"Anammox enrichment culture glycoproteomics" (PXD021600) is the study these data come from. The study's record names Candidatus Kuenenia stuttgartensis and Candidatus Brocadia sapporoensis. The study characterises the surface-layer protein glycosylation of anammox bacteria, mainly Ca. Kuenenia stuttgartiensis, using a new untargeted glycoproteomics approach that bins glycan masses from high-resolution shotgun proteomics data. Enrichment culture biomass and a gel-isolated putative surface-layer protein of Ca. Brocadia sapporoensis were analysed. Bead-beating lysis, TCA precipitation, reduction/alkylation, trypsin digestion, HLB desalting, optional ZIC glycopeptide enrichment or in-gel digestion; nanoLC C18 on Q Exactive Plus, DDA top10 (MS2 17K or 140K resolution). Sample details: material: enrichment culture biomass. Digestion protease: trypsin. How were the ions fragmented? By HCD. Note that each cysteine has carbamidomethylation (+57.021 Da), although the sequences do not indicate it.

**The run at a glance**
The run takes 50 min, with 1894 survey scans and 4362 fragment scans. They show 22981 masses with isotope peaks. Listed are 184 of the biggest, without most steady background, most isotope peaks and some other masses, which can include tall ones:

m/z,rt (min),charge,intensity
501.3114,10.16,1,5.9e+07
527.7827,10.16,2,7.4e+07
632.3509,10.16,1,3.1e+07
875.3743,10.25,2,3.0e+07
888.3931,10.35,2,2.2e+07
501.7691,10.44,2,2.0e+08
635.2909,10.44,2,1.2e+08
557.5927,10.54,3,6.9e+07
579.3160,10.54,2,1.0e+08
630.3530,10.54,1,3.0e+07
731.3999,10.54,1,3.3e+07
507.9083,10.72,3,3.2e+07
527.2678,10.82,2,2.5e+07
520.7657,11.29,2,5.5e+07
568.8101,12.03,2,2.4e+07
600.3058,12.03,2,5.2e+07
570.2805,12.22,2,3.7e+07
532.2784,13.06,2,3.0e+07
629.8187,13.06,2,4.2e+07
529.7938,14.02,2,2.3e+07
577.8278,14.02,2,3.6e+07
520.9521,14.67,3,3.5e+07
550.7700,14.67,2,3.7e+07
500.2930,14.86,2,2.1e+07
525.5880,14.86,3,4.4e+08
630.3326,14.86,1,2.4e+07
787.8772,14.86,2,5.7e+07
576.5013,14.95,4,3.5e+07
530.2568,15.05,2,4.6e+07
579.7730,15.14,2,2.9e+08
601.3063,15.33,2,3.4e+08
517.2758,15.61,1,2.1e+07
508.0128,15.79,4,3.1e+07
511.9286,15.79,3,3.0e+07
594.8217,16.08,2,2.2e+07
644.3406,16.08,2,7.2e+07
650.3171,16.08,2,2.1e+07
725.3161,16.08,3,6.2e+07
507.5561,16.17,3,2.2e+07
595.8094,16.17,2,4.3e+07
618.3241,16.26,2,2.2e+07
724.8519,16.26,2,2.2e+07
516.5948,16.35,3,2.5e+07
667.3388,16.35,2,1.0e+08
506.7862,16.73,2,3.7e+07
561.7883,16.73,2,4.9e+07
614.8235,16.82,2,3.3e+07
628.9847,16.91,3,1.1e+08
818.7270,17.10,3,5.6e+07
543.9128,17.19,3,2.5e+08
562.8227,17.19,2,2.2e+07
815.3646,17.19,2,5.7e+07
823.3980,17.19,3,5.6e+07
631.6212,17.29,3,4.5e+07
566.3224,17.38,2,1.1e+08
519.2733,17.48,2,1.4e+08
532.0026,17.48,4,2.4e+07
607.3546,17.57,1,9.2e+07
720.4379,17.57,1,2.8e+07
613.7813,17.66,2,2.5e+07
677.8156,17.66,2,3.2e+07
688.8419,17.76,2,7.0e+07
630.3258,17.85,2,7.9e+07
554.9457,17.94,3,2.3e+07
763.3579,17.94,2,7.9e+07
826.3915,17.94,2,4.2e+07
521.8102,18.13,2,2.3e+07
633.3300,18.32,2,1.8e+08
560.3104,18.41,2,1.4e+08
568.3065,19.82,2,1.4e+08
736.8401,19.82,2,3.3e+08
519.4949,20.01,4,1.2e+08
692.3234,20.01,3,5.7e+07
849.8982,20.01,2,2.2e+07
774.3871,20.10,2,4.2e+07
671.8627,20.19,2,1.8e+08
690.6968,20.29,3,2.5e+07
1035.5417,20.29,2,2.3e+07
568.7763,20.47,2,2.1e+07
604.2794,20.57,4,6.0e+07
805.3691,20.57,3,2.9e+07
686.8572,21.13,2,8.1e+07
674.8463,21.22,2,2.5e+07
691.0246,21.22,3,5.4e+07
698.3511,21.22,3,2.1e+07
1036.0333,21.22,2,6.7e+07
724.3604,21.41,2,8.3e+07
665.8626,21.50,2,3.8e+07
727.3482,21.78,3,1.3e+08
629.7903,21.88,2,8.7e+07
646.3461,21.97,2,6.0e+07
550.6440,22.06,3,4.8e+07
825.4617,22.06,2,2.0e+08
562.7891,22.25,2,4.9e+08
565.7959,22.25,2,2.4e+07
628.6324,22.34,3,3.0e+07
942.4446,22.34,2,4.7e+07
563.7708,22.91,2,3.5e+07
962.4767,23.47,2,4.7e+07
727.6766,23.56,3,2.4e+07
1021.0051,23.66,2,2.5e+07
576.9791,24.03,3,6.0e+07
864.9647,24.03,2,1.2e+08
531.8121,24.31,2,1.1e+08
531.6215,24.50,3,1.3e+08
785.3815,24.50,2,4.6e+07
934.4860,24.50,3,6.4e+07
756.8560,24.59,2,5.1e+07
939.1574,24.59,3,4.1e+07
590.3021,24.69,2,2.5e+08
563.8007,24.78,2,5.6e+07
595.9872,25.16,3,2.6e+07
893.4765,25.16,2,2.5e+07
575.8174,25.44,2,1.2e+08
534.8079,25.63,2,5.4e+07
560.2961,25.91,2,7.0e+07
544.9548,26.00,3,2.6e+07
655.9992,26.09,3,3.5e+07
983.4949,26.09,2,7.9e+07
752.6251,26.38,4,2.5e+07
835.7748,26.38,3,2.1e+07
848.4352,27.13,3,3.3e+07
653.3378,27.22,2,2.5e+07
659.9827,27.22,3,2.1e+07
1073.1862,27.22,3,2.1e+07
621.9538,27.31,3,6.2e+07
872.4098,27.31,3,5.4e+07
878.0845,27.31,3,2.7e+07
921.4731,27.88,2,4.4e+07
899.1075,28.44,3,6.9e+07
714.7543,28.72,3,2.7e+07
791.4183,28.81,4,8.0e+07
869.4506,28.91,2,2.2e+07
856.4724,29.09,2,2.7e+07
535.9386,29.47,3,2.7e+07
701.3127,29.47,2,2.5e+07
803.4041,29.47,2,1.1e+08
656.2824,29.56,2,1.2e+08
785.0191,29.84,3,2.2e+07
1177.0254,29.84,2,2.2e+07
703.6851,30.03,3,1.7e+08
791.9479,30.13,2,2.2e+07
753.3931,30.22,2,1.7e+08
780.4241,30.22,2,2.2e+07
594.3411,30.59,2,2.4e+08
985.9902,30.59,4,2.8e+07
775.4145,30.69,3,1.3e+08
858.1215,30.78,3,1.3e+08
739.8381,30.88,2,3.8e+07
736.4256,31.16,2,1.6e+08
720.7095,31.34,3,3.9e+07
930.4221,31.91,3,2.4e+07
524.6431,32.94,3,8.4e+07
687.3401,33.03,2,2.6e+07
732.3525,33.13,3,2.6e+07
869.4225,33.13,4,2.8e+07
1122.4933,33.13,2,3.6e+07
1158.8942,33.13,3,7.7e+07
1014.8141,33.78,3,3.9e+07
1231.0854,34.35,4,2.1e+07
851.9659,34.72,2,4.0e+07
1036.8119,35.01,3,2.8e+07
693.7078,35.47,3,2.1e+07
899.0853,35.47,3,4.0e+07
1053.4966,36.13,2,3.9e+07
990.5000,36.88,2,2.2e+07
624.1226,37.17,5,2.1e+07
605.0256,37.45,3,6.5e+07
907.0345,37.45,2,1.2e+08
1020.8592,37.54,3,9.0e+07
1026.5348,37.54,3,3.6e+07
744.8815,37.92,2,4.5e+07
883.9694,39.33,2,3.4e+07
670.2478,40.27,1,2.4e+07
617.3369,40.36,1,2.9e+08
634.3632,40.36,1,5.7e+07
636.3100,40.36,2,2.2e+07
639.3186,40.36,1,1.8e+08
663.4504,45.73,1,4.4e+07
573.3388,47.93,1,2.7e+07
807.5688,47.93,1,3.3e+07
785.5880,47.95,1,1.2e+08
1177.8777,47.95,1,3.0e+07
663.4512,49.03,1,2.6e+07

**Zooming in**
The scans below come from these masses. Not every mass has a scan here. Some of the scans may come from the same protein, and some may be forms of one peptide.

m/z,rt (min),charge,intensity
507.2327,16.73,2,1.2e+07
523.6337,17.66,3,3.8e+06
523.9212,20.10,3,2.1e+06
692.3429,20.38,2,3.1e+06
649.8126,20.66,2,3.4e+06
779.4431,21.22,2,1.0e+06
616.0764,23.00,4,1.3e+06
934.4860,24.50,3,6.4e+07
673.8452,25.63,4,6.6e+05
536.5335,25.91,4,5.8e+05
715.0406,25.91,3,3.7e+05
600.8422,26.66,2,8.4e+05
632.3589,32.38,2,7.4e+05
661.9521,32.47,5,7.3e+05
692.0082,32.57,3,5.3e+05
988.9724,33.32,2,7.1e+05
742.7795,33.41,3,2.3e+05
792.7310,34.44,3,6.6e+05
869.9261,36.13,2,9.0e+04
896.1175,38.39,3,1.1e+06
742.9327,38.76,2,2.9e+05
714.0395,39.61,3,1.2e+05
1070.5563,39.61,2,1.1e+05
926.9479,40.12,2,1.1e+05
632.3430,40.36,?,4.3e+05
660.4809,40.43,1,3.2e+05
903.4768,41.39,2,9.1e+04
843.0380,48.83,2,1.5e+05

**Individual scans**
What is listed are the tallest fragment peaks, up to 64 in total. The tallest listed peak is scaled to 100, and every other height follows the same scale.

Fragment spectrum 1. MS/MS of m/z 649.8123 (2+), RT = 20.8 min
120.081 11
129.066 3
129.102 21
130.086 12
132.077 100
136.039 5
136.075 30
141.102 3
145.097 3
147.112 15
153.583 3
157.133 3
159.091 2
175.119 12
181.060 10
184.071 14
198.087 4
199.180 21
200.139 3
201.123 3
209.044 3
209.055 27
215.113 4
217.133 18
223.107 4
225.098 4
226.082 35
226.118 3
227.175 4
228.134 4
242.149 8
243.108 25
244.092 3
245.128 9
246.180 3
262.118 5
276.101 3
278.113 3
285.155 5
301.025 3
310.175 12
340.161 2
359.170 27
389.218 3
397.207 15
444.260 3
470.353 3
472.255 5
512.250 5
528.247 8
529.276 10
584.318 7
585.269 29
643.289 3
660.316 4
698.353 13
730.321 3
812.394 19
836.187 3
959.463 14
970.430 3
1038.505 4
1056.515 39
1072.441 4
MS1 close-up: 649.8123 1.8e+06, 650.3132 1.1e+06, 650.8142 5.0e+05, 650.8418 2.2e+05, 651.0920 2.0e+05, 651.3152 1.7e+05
Fragment annotation:
147.112,y1
310.175,y2
397.207,y3
528.247,y4
585.269,y5
698.353,y6
812.394,y7
959.463,y8
1056.515,y9
243.108,b2
340.161,b3
129.102,y1-H2O
130.086,y1-NH3
1038.505,y9-H2O
225.098,b2-H2O
226.082,b2-NH3
215.113,a2
200.139,int(NL-CO)
217.133,int(PF-CO)
226.118,int(QP)
228.134,int(NL)
245.128,int(PF)
262.118,int(FN)
276.101,int(GMS)
285.155,int(NLG)
359.170,int(PFN)
472.255,int(PFNL)
529.276,int(PFNLG)
660.316,int(PFNLGM)
120.081,imm. F
136.075,imm. Y
Possible peptides:
#1 NQPFNLGMSYK - firm
Protein: Type-1 blue copper-containing cupredoxin (KsCSTR_49510, Q1PVE2, Kuenenia stuttgartiensis)

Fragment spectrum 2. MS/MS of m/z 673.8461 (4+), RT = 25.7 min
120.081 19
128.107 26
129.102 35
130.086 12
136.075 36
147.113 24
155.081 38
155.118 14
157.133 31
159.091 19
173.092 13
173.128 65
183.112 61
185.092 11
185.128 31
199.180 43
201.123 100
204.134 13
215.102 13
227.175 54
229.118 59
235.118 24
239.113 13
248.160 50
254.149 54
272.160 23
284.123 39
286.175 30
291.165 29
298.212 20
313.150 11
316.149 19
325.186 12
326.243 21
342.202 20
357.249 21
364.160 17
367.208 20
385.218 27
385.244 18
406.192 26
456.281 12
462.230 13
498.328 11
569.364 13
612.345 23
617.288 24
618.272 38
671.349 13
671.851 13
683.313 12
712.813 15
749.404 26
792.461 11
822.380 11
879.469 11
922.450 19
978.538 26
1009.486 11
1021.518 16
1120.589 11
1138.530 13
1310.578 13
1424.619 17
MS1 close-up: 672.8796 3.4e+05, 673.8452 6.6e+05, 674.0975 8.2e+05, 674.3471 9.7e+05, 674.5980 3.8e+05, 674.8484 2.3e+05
Fragment annotation:
147.113,y1
248.160,y2
385.218,y3
612.345,y5
749.404,y6
1009.486,y8
1138.530,y9
1310.578,y11
1424.619,y12
712.813,y12(2+)
201.123,b2
272.160,b3
385.244,b4
498.328,b5
569.364,b6
129.102,y1-H2O
130.086,y1-NH3
367.208,y3-H2O
618.272,y10-H2O(2+)
183.112,b2-H2O
254.149,b3-H2O
173.128,a2
357.249,a4
286.175,int(TAI)
298.212,int(AIL)
316.149,int(TVD)
342.202,int(DLL)
Possible peptides:
#1 VTAILAGTTVDLLNGDEEMHNIHTK - firm
Protein: Type-1 blue copper-containing cupredoxin (KsCSTR_49510, Q1PVE2, Kuenenia stuttgartiensis)

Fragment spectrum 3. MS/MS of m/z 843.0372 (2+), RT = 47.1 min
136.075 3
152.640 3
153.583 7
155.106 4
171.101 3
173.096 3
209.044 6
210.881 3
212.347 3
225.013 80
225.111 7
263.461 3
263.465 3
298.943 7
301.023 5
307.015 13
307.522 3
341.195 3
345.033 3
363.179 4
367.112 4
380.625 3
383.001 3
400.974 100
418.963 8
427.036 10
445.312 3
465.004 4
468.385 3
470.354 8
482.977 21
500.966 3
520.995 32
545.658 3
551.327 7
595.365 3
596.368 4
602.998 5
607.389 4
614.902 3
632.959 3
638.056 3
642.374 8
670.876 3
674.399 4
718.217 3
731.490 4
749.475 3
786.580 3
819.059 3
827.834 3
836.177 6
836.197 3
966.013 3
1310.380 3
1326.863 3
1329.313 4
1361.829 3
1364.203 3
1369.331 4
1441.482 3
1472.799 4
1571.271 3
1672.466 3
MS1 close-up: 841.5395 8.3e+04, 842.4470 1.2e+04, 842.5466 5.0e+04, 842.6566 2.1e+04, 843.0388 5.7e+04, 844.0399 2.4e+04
Fragment annotation: no ion series assigned
Possible peptides: none found

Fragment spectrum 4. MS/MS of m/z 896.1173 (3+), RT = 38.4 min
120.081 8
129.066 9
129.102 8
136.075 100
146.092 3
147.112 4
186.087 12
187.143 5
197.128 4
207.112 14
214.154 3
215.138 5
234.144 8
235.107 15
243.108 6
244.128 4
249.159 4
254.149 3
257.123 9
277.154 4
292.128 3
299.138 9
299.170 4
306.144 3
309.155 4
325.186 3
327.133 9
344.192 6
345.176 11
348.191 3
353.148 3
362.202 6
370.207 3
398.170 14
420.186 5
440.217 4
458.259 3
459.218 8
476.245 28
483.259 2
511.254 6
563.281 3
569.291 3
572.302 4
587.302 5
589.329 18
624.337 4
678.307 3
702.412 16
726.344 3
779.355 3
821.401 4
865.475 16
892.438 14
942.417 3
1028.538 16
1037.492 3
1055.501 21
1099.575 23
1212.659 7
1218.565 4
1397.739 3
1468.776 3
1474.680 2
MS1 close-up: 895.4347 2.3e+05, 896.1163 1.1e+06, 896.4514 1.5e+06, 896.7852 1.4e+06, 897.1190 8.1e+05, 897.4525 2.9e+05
Fragment annotation:
147.112,y1
234.144,y2
362.202,y3
476.245,y4
589.329,y5
702.412,y6
865.475,y7
1028.538,y8
1099.575,y9
1212.659,y10
1397.739,y12
1468.776,y13
215.138,b2
458.259,b4
587.302,b5
821.401,b7
892.438,b8
1055.501,b9
1218.565,b10
1474.680,b13
129.102,y1-H2O
344.192,y3-H2O
345.176,y3-NH3
459.218,y4-NH3
572.302,y5-NH3
197.128,b2-H2O
569.291,b5-H2O
1037.492,b9-H2O
187.143,a2
129.066,int(AG)
186.087,int(GQ)
207.112,int(SF-CO)
235.107,int(SF)
243.108,int(NQ)
244.128,int(DK)
249.159,int(YL-CO)
257.123,int(AGQ)
277.154,int(YL)
292.128,int(YAG)
299.138,int(YY-CO)
299.170,int(GQI)
306.144,int(SFA)
327.133,int(YY)
348.191,int(IAY)
370.207,int(AGQI)
398.170,int(AYY)
420.186,int(YAGQ)
440.217,int(YYL)
511.254,int(IAYY)
120.081,imm. F
136.075,imm. Y
Possible peptides:
#1 ITDKESFAYYAGQIAYYLLNQSK - firm
Protein: Uncharacterized protein (KSMBR1_2765, Q1Q0Z5, Kuenenia stuttgartiensis)

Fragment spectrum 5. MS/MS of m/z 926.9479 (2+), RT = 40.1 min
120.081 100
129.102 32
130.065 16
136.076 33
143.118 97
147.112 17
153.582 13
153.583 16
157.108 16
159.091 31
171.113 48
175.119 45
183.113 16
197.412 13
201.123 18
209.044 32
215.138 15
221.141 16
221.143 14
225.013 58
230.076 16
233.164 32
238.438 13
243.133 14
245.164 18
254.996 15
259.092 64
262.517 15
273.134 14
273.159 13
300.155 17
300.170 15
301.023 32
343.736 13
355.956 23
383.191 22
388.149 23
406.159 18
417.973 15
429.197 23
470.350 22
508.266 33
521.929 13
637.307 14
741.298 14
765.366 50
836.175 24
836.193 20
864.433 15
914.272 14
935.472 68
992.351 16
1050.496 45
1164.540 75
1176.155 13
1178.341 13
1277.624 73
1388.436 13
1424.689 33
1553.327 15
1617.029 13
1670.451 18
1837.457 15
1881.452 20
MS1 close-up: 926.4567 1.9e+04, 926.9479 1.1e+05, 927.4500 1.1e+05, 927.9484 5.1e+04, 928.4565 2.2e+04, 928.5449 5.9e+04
Fragment annotation:
175.119,y1
508.266,y3
637.307,y4
765.366,y5
864.433,y6
935.472,y7
1050.496,y8
1164.540,y9
1277.624,y10
1424.689,y11
171.113,b2
300.155,b3
429.197,b4
157.108,y1-H2O
143.118,a2
215.138,int(IE-CO)
230.076,int(ND)
243.133,int(IE)
259.092,int(EE)
388.149,int(EEF-H2O)
406.159,int(EEF)
120.081,imm. F
159.091,imm. W
Possible peptides:
#1 GIEEFINDAVQEFWR - firm
Protein: Putative Na(+)-translocating NADH-quinone reductase subunit C (NqrC, Q1Q256, Kuenenia stuttgartiensis)

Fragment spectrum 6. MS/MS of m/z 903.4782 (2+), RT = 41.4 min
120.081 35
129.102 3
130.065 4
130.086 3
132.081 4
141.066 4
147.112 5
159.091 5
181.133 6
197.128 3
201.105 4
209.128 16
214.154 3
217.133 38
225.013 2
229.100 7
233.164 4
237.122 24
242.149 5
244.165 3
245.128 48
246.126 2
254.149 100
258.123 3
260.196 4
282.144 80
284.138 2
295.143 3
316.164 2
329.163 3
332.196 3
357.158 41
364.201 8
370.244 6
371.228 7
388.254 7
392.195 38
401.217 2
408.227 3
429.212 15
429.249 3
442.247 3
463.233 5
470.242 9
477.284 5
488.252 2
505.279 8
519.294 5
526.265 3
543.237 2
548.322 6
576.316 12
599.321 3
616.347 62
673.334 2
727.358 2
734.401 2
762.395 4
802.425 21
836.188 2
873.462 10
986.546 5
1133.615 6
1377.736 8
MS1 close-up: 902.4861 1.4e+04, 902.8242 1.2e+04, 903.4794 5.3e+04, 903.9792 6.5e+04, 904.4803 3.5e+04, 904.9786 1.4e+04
Fragment annotation: no ion series assigned
Possible peptides: not identified

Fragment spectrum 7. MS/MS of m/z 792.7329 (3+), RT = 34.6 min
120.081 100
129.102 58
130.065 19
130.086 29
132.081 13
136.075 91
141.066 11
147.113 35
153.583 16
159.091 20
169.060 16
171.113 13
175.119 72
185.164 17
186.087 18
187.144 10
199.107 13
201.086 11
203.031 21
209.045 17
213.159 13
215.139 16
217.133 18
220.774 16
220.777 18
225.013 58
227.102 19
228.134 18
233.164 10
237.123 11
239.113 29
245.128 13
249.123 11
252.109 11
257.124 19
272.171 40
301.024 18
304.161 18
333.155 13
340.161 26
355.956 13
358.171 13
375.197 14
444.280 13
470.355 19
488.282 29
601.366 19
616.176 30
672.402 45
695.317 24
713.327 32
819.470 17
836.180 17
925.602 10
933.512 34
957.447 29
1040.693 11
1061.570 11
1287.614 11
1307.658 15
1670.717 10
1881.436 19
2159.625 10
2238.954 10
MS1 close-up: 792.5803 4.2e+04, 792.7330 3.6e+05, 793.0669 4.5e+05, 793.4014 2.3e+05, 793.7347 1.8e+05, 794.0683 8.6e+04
Fragment annotation:
175.119,y1
304.161,y2
375.197,y3
488.282,y4
601.366,y5
672.402,y6
819.470,y7
933.512,y8
1061.570,y9
239.113,b2
340.161,b3
713.327,b6
957.447,b8
358.171,y3-NH3
227.102,b4-H2O(2+)
695.317,b6-H2O
333.155,int(NFA)
120.081,imm. F
Possible peptides:
#1 THTMIEPFINMQNFALLAER - firm
Protein: Uncharacterized protein (KSMBR1_2765, Q1Q0Z5, Kuenenia stuttgartiensis)

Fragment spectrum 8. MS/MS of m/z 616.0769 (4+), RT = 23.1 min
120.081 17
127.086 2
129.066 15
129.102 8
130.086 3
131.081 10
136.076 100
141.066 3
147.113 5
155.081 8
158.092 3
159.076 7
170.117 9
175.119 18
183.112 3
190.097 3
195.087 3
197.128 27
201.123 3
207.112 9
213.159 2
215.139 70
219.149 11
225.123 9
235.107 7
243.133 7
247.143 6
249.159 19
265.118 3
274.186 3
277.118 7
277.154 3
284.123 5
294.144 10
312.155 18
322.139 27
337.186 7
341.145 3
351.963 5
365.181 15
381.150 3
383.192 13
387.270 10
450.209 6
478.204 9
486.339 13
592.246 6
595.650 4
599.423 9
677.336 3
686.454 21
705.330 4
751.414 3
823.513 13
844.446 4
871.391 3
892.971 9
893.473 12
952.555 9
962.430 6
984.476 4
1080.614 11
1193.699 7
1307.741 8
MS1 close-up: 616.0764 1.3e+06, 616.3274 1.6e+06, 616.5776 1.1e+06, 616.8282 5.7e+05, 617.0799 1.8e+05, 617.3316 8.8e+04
Fragment annotation:
175.119,y1
274.186,y2
387.270,y3
486.339,y4
599.423,y5
686.454,y6
823.513,y7
952.555,y8
1080.614,y9
1193.699,y10
1307.741,y11
751.414,y13(2+)
844.446,y15(2+)
892.971,y16(2+)
595.650,y16(3+)
243.133,b2
158.092,y1-NH3
225.123,b2-H2O
312.155,b3-H2O
383.192,b4-H2O
215.139,a2
127.086,int(PG-CO)
131.081,int(SA-CO)
141.066,int(SA-H2O)
155.081,int(PG)
159.076,int(SA)
183.112,int(IS-H2O)
195.087,int(GH)
201.123,int(IS)
207.112,int(AY-CO)
213.159,int(IV)
235.107,int(AY)
249.159,int(YI-CO)
277.154,int(YI)
284.123,int(PGE)
322.139,int(SAY)
341.145,int(PGEG)
381.150,int(GEGH)
478.204,int(PGEGH)
592.246,int(PGEGHN)
136.076,imm. Y
893.473,y16(2+) isotope
Possible peptides:
#1 EISAYIPGEGHNLQEHSIVLVR - firm
Protein: Small ribosomal subunit protein uS12 (rpsL, Q1Q143, Kuenenia stuttgartiensis)

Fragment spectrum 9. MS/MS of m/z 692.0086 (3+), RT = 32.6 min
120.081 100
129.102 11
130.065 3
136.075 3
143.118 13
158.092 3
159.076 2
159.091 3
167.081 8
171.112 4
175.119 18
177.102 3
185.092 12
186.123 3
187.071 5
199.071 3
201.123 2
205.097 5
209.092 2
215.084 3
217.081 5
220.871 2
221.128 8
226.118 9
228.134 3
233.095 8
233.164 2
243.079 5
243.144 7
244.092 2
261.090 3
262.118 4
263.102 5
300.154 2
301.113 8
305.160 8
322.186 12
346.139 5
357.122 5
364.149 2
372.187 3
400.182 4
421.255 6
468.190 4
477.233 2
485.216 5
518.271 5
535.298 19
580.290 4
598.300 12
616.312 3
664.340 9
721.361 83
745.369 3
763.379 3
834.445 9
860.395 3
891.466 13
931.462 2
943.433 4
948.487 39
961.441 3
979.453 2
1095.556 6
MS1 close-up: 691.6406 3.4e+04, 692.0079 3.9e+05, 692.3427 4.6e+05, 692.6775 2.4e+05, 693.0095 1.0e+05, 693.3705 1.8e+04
Fragment annotation:
175.119,y1
322.186,y2
421.255,y3
535.298,y4
664.340,y5
721.361,y6
834.445,y7
891.466,y8
948.487,y9
1095.556,y10
261.090,b2
616.312,b5
763.379,b6
979.453,b8
158.092,y1-NH3
305.160,y2-NH3
518.271,y4-NH3
931.462,y9-NH3
243.079,b2-H2O
357.122,b3-H2O
485.216,b4-H2O
598.300,b5-H2O
745.369,b6-H2O
860.395,b7-H2O
961.441,b8-H2O
233.095,a2
143.118,int(GI-CO)
159.076,int(GE-CO)
171.112,int(GI)
177.102,int(FG-CO)
187.071,int(GE)
199.071,int(DT-H2O)
205.097,int(FG)
217.081,int(DT)
228.134,int(GGI)
243.144,int(NK)
244.092,int(EN)
262.118,int(FGG)
263.102,int(FD)
300.154,int(IGE)
301.113,int(GEN)
346.139,int(FDT-H2O)
364.149,int(FDT)
400.182,int(GENV)
477.233,int(LFDT)
120.081,imm. F
Possible peptides:
#1 EMNKLFDTFGGIGENVFR - firm
Protein: Small heat shock protein-like protein (hsp, Q1PXG9, Kuenenia stuttgartiensis)

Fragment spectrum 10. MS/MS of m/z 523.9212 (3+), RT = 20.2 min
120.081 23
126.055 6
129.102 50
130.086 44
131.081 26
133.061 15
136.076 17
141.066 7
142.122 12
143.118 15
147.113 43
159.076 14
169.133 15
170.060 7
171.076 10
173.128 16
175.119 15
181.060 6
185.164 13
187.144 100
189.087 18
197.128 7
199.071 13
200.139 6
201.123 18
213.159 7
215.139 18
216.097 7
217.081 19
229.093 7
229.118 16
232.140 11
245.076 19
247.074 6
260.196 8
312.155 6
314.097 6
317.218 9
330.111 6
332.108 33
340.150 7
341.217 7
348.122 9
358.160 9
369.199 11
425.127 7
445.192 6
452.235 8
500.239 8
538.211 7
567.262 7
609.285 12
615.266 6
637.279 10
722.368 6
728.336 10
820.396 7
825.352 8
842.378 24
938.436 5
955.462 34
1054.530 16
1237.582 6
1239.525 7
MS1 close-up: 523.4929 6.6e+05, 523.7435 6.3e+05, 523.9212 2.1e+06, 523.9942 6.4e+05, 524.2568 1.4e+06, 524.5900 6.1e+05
Fragment annotation: no ion series assigned
Possible peptides: no reliable match

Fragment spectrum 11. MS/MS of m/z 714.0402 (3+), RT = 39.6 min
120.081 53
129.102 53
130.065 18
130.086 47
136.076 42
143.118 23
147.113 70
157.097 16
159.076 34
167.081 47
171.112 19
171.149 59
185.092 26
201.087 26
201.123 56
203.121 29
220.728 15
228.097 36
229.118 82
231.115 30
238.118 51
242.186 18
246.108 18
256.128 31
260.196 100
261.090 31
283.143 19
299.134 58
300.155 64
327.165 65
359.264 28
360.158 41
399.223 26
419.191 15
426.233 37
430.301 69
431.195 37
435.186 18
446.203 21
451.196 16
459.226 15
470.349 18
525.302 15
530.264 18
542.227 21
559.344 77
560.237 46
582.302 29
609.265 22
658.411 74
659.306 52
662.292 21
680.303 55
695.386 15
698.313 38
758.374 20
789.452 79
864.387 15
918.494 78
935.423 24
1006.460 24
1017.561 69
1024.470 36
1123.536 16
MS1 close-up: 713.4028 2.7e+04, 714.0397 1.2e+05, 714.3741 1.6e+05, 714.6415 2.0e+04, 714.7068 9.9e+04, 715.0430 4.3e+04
Fragment annotation:
147.113,y1
260.196,y2
359.264,y3
430.301,y4
559.344,y5
658.411,y6
789.452,y7
918.494,y8
1017.561,y9
159.076,b2
246.108,b3
698.313,b7
1024.470,b11
1123.536,b12
129.102,y1-H2O
130.086,y1-NH3
242.186,y2-H2O
228.097,b3-H2O
299.134,b4-H2O
446.203,b5-H2O
609.265,b6-H2O
680.303,b7-H2O
864.387,b9-H2O
935.423,b10-H2O
1006.460,b11-H2O
143.118,int(AV-CO)
157.097,int(PS-CO)
167.081,int(PS-H2O)
171.112,int(AV)
185.092,int(PS)
201.087,int(EA)
201.123,int(VE-CO)
203.121,int(MV-CO)
229.118,int(VE)
231.115,int(MV)
238.118,int(APS-H2O)
256.128,int(APS)
261.090,int(EM)
300.155,int(VEA)
327.165,int(APSA)
360.158,int(VEM)
399.223,int(AVVE)
419.191,int(YAPS)
426.233,int(PSAAV)
431.195,int(MVEA)
459.226,int(VVEM)
525.302,int(PSAAVV)
120.081,imm. F
136.076,imm. Y
Possible peptides:
#1 TGSAFYAPSAAVVEMVEAVLK - firm
Protein: Malate dehydrogenase (mdh, A0A2C9CJS7, Kuenenia stuttgartiensis)

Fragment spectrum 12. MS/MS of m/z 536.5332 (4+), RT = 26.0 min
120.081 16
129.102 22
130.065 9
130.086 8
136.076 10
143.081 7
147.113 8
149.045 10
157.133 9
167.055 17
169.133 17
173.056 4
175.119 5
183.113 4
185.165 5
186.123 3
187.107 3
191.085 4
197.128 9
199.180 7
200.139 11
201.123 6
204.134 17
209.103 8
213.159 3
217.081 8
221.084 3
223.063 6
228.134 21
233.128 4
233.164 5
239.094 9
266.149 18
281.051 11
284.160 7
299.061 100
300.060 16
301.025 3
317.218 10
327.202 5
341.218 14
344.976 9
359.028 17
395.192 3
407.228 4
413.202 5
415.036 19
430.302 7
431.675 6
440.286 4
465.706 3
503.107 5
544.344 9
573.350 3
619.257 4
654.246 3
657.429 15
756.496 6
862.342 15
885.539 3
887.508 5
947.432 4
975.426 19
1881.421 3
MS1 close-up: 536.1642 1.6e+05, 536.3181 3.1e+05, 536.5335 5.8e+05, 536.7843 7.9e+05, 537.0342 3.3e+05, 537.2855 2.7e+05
Fragment annotation:
147.113,y1
204.134,y2
317.218,y3
430.302,y4
544.344,y5
657.429,y6
756.496,y7
885.539,y8
209.103,b2
619.257,b6
862.342,b8
431.675,b8(2+)
975.426,b9
129.102,y1-H2O
130.086,y1-NH3
186.123,y2-H2O
187.107,y2-NH3
947.432,a9
266.149,int(PVS-H2O)
284.160,int(PVS)
327.202,int(VIN)
341.218,int(INL)
413.202,int(PVSE)
440.286,int(VINL)
Possible peptides:
#1 AHTGHDENIPVSEVINLIGK - firm
Protein: Phosphoribosylaminoimidazole-succinocarboxamide synthase (purC, Q1Q117, Kuenenia stuttgartiensis)

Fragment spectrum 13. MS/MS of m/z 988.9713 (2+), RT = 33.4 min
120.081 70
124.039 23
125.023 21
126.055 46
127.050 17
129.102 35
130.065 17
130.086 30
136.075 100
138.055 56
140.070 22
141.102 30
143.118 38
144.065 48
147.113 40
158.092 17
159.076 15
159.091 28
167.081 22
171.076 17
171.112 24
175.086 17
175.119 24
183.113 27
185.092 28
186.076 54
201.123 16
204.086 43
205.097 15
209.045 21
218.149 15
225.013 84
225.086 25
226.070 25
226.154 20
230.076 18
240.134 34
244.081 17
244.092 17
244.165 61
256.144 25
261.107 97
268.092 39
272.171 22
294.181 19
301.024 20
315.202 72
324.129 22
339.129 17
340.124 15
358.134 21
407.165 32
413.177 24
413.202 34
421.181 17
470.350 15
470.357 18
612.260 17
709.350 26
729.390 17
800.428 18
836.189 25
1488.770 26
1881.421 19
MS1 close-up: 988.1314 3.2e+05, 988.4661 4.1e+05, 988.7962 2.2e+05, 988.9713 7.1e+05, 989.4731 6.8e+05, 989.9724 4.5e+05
Fragment annotation:
147.113,y1
244.165,y2
729.390,y6
800.428,y7
1488.770,y13
230.076,b3
358.134,b5
129.102,y1-H2O
130.086,y1-NH3
226.154,y2-H2O
340.124,b5-H2O
136.075,imm. Y
159.091,imm. W
Possible peptides:
#1 GGDAGMPSIDLYAGWELPK - good
Protein: Type-1 blue copper-containing cupredoxin (KsCSTR_49510, Q1PVE2, Kuenenia stuttgartiensis)

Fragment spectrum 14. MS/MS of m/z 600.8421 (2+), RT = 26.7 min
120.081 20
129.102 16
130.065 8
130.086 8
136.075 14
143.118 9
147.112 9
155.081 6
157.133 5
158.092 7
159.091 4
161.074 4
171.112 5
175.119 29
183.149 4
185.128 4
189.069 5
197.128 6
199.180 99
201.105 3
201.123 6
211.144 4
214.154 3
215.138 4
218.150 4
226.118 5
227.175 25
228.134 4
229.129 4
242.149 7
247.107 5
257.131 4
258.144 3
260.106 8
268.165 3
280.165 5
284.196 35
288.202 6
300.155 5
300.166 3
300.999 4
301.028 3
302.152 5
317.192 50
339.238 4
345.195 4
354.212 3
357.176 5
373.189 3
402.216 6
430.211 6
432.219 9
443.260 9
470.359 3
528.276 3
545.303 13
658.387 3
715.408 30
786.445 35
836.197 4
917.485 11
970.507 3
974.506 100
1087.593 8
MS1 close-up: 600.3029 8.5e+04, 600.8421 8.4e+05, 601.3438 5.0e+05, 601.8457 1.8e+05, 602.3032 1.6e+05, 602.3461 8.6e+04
Fragment annotation:
175.119,y1
317.192,y3
432.219,y4
545.303,y5
658.387,y6
715.408,y7
786.445,y8
917.485,y9
974.506,y10
1087.593,y11
227.175,b2
284.196,b3
158.092,y1-NH3
229.129,y2-NH3
300.166,y3-NH3
528.276,y5-NH3
199.180,a2
143.118,int(IG-CO)
161.074,int(GM-CO)
171.112,int(IG)
189.069,int(GM)
242.149,int(AGI)
260.106,int(GMA)
300.155,int(LDA)
302.152,int(IGM)
373.189,int(IGMA)
Possible peptides:
#1 IIGMAGILDAAR - firm
Protein: Malate dehydrogenase (mdh, A0A2C9CJS7, Kuenenia stuttgartiensis)

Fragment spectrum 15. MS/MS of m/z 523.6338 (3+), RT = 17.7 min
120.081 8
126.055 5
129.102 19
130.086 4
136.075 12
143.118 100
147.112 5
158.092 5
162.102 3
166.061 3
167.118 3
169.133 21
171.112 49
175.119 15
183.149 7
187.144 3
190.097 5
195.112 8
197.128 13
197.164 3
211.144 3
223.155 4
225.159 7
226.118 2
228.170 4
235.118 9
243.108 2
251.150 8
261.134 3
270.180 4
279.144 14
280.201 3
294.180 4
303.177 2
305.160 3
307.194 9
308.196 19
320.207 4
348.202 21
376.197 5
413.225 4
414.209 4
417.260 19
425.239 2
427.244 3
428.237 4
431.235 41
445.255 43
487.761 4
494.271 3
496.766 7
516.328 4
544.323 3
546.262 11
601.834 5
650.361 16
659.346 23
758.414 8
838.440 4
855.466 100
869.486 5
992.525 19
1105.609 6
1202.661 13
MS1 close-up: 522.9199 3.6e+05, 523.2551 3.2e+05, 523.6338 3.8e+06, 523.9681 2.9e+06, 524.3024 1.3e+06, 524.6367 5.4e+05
Fragment annotation:
175.119,y1
303.177,y2
431.235,y3
546.262,y4
659.346,y5
758.414,y6
855.466,y7
428.237,y7(2+)
992.525,y8
496.766,y8(2+)
1105.609,y9
1202.661,y10
601.834,y10(2+)
650.361,y11(2+)
171.112,b2
270.180,b3
158.092,y1-NH3
413.225,y3-H2O
414.209,y3-NH3
838.440,y7-NH3
487.761,y8-H2O(2+)
143.118,a2
167.118,int(PP-CO)
169.133,int(VP-CO)
183.149,int(PI-CO)
195.112,int(PP)
197.128,int(VP)
211.144,int(PI)
223.155,int(IH-CO)
235.118,int(HP)
251.150,int(IH)
294.180,int(VPP)
308.196,int(PPI)
348.202,int(PIH)
425.239,int(PVID)
445.255,int(PPIH)
544.323,int(PIHPV)
Possible peptides:
#1 GIVPPIHPVIDQQR - firm
Protein: Type-1 blue copper-containing cupredoxin (KsCSTR_49510, Q1PVE2, Kuenenia stuttgartiensis)

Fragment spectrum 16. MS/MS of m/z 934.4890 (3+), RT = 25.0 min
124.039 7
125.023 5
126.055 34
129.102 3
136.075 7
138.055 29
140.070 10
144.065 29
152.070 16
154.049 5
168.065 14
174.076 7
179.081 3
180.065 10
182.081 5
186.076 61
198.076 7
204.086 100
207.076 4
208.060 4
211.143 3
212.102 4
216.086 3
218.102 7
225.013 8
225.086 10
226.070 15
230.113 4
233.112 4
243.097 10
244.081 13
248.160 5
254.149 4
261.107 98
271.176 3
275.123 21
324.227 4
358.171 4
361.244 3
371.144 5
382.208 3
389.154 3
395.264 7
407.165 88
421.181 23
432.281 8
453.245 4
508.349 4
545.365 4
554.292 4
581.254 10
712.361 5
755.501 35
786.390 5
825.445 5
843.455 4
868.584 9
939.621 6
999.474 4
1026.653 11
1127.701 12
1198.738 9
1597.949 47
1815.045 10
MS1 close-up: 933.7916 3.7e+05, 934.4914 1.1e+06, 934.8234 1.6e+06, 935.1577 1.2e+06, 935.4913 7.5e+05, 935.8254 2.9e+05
Fragment annotation: no ion series assigned
Possible peptides: unassigned

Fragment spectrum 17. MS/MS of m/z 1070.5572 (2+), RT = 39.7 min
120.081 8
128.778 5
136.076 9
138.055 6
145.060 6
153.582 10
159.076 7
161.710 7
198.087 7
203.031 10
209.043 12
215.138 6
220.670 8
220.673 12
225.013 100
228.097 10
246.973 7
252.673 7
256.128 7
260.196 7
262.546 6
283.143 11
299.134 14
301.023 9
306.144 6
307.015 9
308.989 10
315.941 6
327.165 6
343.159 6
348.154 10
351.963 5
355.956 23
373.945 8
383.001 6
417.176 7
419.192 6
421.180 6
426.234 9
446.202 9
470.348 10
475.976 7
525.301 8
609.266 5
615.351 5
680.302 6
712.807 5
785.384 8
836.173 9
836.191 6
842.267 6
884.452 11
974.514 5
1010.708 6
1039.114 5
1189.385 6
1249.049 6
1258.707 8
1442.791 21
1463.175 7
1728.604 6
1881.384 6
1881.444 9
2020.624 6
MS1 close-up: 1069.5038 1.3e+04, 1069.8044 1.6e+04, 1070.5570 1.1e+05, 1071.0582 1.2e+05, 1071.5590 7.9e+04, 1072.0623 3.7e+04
Fragment annotation:
260.196,y2
1258.707,y12
1442.791,y14
159.076,b2
228.097,b3-H2O
299.134,b4-H2O
446.202,b5-H2O
609.266,b6-H2O
680.302,b7-H2O
120.081,imm. F
136.076,imm. Y
Possible peptides:
#1 TGSAFYAPSAAVVEMVEAVLK - tentative
Protein: Malate dehydrogenase (mdh, A0A2C9CJS7, Kuenenia stuttgartiensis), if the peptide is right

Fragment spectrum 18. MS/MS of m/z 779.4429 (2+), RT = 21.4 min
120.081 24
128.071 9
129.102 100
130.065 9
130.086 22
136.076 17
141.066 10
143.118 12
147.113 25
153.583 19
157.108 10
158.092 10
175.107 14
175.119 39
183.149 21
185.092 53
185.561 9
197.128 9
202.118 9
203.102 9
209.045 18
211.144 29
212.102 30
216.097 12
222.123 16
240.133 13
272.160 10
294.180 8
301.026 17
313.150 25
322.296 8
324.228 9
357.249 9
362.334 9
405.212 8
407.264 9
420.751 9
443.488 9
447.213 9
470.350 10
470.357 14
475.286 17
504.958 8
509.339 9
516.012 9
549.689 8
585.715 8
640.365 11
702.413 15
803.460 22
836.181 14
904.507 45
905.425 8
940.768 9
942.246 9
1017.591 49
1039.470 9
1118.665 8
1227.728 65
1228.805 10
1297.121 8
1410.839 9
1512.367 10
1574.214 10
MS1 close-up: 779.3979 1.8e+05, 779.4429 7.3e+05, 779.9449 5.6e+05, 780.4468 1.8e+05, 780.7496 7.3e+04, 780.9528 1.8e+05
Fragment annotation:
147.113,y1
475.286,y4
702.413,y6
803.460,y7
904.507,y8
1017.591,y9
1227.728,y11
203.102,b2
129.102,y1-H2O
130.086,y1-NH3
185.092,b2-H2O
313.150,b3-H2O
175.107,a2
324.228,int(PLL)
640.365,int(PLLTTN)
Possible peptides:
#1 TTQPLLTTNISQLK - firm
Protein: Phosphoribosylaminoimidazole-succinocarboxamide synthase (purC, Q1Q117, Kuenenia stuttgartiensis)

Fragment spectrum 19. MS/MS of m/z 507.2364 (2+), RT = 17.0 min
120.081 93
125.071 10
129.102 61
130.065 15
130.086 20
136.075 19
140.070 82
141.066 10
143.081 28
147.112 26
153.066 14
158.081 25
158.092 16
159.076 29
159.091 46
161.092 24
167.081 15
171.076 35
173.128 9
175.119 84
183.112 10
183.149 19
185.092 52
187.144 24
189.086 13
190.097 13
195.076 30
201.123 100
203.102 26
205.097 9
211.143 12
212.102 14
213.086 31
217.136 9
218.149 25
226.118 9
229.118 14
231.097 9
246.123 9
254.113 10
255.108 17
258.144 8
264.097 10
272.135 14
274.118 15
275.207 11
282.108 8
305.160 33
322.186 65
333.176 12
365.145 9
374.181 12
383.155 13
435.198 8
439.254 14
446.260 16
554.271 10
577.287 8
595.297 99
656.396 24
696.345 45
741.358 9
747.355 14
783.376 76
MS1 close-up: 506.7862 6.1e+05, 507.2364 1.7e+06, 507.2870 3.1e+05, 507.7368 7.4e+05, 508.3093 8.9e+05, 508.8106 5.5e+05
Fragment annotation:
175.119,y1
322.186,y2
595.297,y4
696.345,y5
783.376,y6
231.097,b2
158.092,y1-NH3
305.160,y2-NH3
577.287,y4-H2O
213.086,b2-H2O
203.102,a2
120.081,imm. F
159.091,imm. W
Possible peptides:
#1 ETSTSWFR - firm
Protein: Putative cytochrome c (CII) (cyt_C2, Q1PZB6, Kuenenia stuttgartiensis)

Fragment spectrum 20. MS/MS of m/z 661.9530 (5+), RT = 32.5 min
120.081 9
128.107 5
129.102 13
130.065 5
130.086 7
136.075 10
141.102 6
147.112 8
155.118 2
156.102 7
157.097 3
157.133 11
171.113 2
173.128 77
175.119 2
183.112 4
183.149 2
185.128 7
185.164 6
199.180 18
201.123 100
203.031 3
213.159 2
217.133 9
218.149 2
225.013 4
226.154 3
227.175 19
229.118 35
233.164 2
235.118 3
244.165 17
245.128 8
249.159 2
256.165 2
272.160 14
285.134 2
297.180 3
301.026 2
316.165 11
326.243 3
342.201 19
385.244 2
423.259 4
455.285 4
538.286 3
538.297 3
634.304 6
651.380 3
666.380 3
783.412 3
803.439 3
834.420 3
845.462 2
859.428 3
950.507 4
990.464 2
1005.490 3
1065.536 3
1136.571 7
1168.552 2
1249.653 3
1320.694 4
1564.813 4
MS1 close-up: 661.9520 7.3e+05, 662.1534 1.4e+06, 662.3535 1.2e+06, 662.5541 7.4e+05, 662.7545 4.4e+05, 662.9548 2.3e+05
Fragment annotation: no ion series assigned
Possible peptides: not identified

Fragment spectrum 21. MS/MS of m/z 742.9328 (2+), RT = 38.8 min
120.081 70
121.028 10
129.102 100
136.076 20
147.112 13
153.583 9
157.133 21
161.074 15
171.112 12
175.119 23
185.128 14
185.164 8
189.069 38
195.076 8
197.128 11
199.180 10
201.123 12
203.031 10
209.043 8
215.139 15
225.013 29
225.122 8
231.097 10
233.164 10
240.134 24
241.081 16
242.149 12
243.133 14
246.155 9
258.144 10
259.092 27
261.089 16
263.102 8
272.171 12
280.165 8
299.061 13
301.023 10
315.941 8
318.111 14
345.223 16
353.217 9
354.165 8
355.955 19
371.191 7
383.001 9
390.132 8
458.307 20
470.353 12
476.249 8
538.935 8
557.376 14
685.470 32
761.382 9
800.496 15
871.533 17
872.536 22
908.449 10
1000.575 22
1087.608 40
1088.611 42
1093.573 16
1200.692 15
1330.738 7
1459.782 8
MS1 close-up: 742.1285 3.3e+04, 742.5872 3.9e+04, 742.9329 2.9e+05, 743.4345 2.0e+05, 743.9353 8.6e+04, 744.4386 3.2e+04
Fragment annotation: no ion series assigned
Possible peptides: no peptide assigned

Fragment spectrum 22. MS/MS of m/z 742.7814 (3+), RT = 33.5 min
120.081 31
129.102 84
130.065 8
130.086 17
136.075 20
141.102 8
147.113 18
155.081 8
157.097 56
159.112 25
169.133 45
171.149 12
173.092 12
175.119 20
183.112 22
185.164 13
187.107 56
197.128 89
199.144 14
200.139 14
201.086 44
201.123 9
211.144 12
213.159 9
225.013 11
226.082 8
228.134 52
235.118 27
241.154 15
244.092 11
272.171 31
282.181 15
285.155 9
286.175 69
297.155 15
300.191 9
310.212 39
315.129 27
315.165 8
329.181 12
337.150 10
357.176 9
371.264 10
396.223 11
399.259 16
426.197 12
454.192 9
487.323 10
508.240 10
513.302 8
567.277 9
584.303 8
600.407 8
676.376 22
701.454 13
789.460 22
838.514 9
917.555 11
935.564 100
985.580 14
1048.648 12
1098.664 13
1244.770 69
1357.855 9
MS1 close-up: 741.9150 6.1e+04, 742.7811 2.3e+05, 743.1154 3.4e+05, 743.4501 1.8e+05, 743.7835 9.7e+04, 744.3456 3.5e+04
Fragment annotation:
147.113,y1
487.323,y4
600.407,y5
701.454,y6
838.514,y7
935.564,y8
1048.648,y9
1244.770,y11
1357.855,y12
157.097,b2
228.134,b3
357.176,b4
584.303,b6
130.086,y1-NH3
917.555,y8-H2O
454.192,b5-NH3
567.277,b6-NH3
129.102,a2
200.139,a3
329.181,a4
282.181,int(LSV-H2O)
286.175,int(SVV)
297.155,int(NLS-H2O)
300.191,int(LSV)
310.212,int(VLP)
315.129,int(AEN)
315.165,int(NLS)
399.259,int(LSVV)
676.376,int(PHTINL)
Possible peptides:
#1 GVAENLSVVLPVIPHTINLIK - good
Protein: Molybdenum cofactor biosynthesis protein B (moaB, Q1Q2J0, Kuenenia stuttgartiensis)

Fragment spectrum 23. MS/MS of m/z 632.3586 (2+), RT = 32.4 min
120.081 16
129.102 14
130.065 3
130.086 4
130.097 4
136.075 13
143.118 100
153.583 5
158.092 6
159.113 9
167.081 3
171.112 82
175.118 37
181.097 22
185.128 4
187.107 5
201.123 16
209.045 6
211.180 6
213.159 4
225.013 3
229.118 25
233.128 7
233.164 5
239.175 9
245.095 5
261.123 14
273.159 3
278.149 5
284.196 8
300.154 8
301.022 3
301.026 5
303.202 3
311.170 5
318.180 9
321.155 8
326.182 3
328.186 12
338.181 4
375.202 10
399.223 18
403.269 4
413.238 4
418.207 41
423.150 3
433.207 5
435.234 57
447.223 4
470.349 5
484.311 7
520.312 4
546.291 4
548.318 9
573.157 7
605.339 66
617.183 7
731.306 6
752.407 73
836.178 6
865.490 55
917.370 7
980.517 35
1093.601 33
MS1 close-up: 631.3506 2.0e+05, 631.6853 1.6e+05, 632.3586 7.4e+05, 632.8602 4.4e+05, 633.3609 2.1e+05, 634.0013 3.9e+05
Fragment annotation:
175.118,y1
338.181,y2
435.234,y3
548.318,y4
605.339,y5
752.407,y6
865.490,y7
980.517,y8
1093.601,y9
171.112,b2
284.196,b3
399.223,b4
158.092,y1-NH3
321.155,y2-NH3
418.207,y3-NH3
143.118,a2
201.123,int(LD-CO)
213.159,int(VL)
229.118,int(LD)
233.128,int(PY-CO)
261.123,int(PY)
318.180,int(IFG)
328.186,int(VLD)
433.207,int(DIFG)
120.081,imm. F
136.075,imm. Y
Possible peptides:
#1 AVLDIFGIPYR - firm
Protein: Putative Na(+)-translocating NADH-quinone reductase subunit C (NqrC, Q1Q256, Kuenenia stuttgartiensis)

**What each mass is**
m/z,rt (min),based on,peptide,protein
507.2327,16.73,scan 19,ETSTSWFR,Putative cytochrome c (CII) (Q1PZB6)
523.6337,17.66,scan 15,GIVPPIHPVIDQQR,Type-1 blue copper-containing cupredoxin (Q1PVE2)
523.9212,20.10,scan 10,no label,-
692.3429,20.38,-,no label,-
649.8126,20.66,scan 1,NQPFNLGMSYK,Type-1 blue copper-containing cupredoxin (Q1PVE2)
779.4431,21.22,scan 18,TTQPLLTTNISQLK,purC
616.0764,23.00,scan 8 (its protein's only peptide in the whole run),EISAYIPGEGHNLQEHSIVLVR,rpsL (rests on one peptide)
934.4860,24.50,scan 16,no label,-
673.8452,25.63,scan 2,VTAILAGTTVDLLNGDEEMHNIHTK,Type-1 blue copper-containing cupredoxin (Q1PVE2)
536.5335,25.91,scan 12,AHTGHDENIPVSEVINLIGK,purC
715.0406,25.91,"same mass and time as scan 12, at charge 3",AHTGHDENIPVSEVINLIGK,purC
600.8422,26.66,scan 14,IIGMAGILDAAR,mdh
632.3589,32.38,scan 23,AVLDIFGIPYR,NqrC
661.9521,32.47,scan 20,no label,-
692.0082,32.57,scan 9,EMNKLFDTFGGIGENVFR,hsp
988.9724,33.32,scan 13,GGDAGMPSIDLYAGWELPK,Type-1 blue copper-containing cupredoxin (Q1PVE2)
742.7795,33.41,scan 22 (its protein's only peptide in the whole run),GVAENLSVVLPVIPHTINLIK,moaB (rests on one peptide)
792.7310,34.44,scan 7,THTMIEPFINMQNFALLAER,Uncharacterized protein (Q1Q0Z5)
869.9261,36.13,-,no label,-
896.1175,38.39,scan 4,ITDKESFAYYAGQIAYYLLNQSK,Uncharacterized protein (Q1Q0Z5)
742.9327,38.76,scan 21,no label,-
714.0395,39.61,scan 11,TGSAFYAPSAAVVEMVEAVLK,mdh
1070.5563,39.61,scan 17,TGSAFYAPSAAVVEMVEAVLK (uncertain),"mdh, if the peptide is right"
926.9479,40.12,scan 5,GIEEFINDAVQEFWR,NqrC
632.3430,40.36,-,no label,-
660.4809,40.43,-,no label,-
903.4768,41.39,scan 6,no label,-
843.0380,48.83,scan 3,no label,-

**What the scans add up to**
- Scans 1, 2, 13 and 15: 4 peptides of Type-1 blue copper-containing cupredoxin (KsCSTR_49510, Q1PVE2, Kuenenia stuttgartiensis). These scans cover residues 50-68, 102-115, 122-146 and 150-160 of its 246 residues.
- Scans 4 and 7: 2 peptides of Uncharacterized protein (KSMBR1_2765, Q1Q0Z5, Kuenenia stuttgartiensis). These scans cover residues 542-564 and 569-588 of its 655 residues.
- Scans 5 and 23: 2 peptides of Putative Na(+)-translocating NADH-quinone reductase subunit C (NqrC, Q1Q256, Kuenenia stuttgartiensis). These scans cover residues 47-57 and 206-220 of its 227 residues.
- Scans 11 and 14: 2 peptides of Malate dehydrogenase (mdh, A0A2C9CJS7, Kuenenia stuttgartiensis). These scans cover residues 141-152 and 223-243 of its 313 residues. Scan 17 may belong here too.
- Scans 12 and 18: 2 peptides of Phosphoribosylaminoimidazole-succinocarboxamide synthase (purC, Q1Q117, Kuenenia stuttgartiensis). These scans cover residues 3-16 and 161-180 of its 300 residues.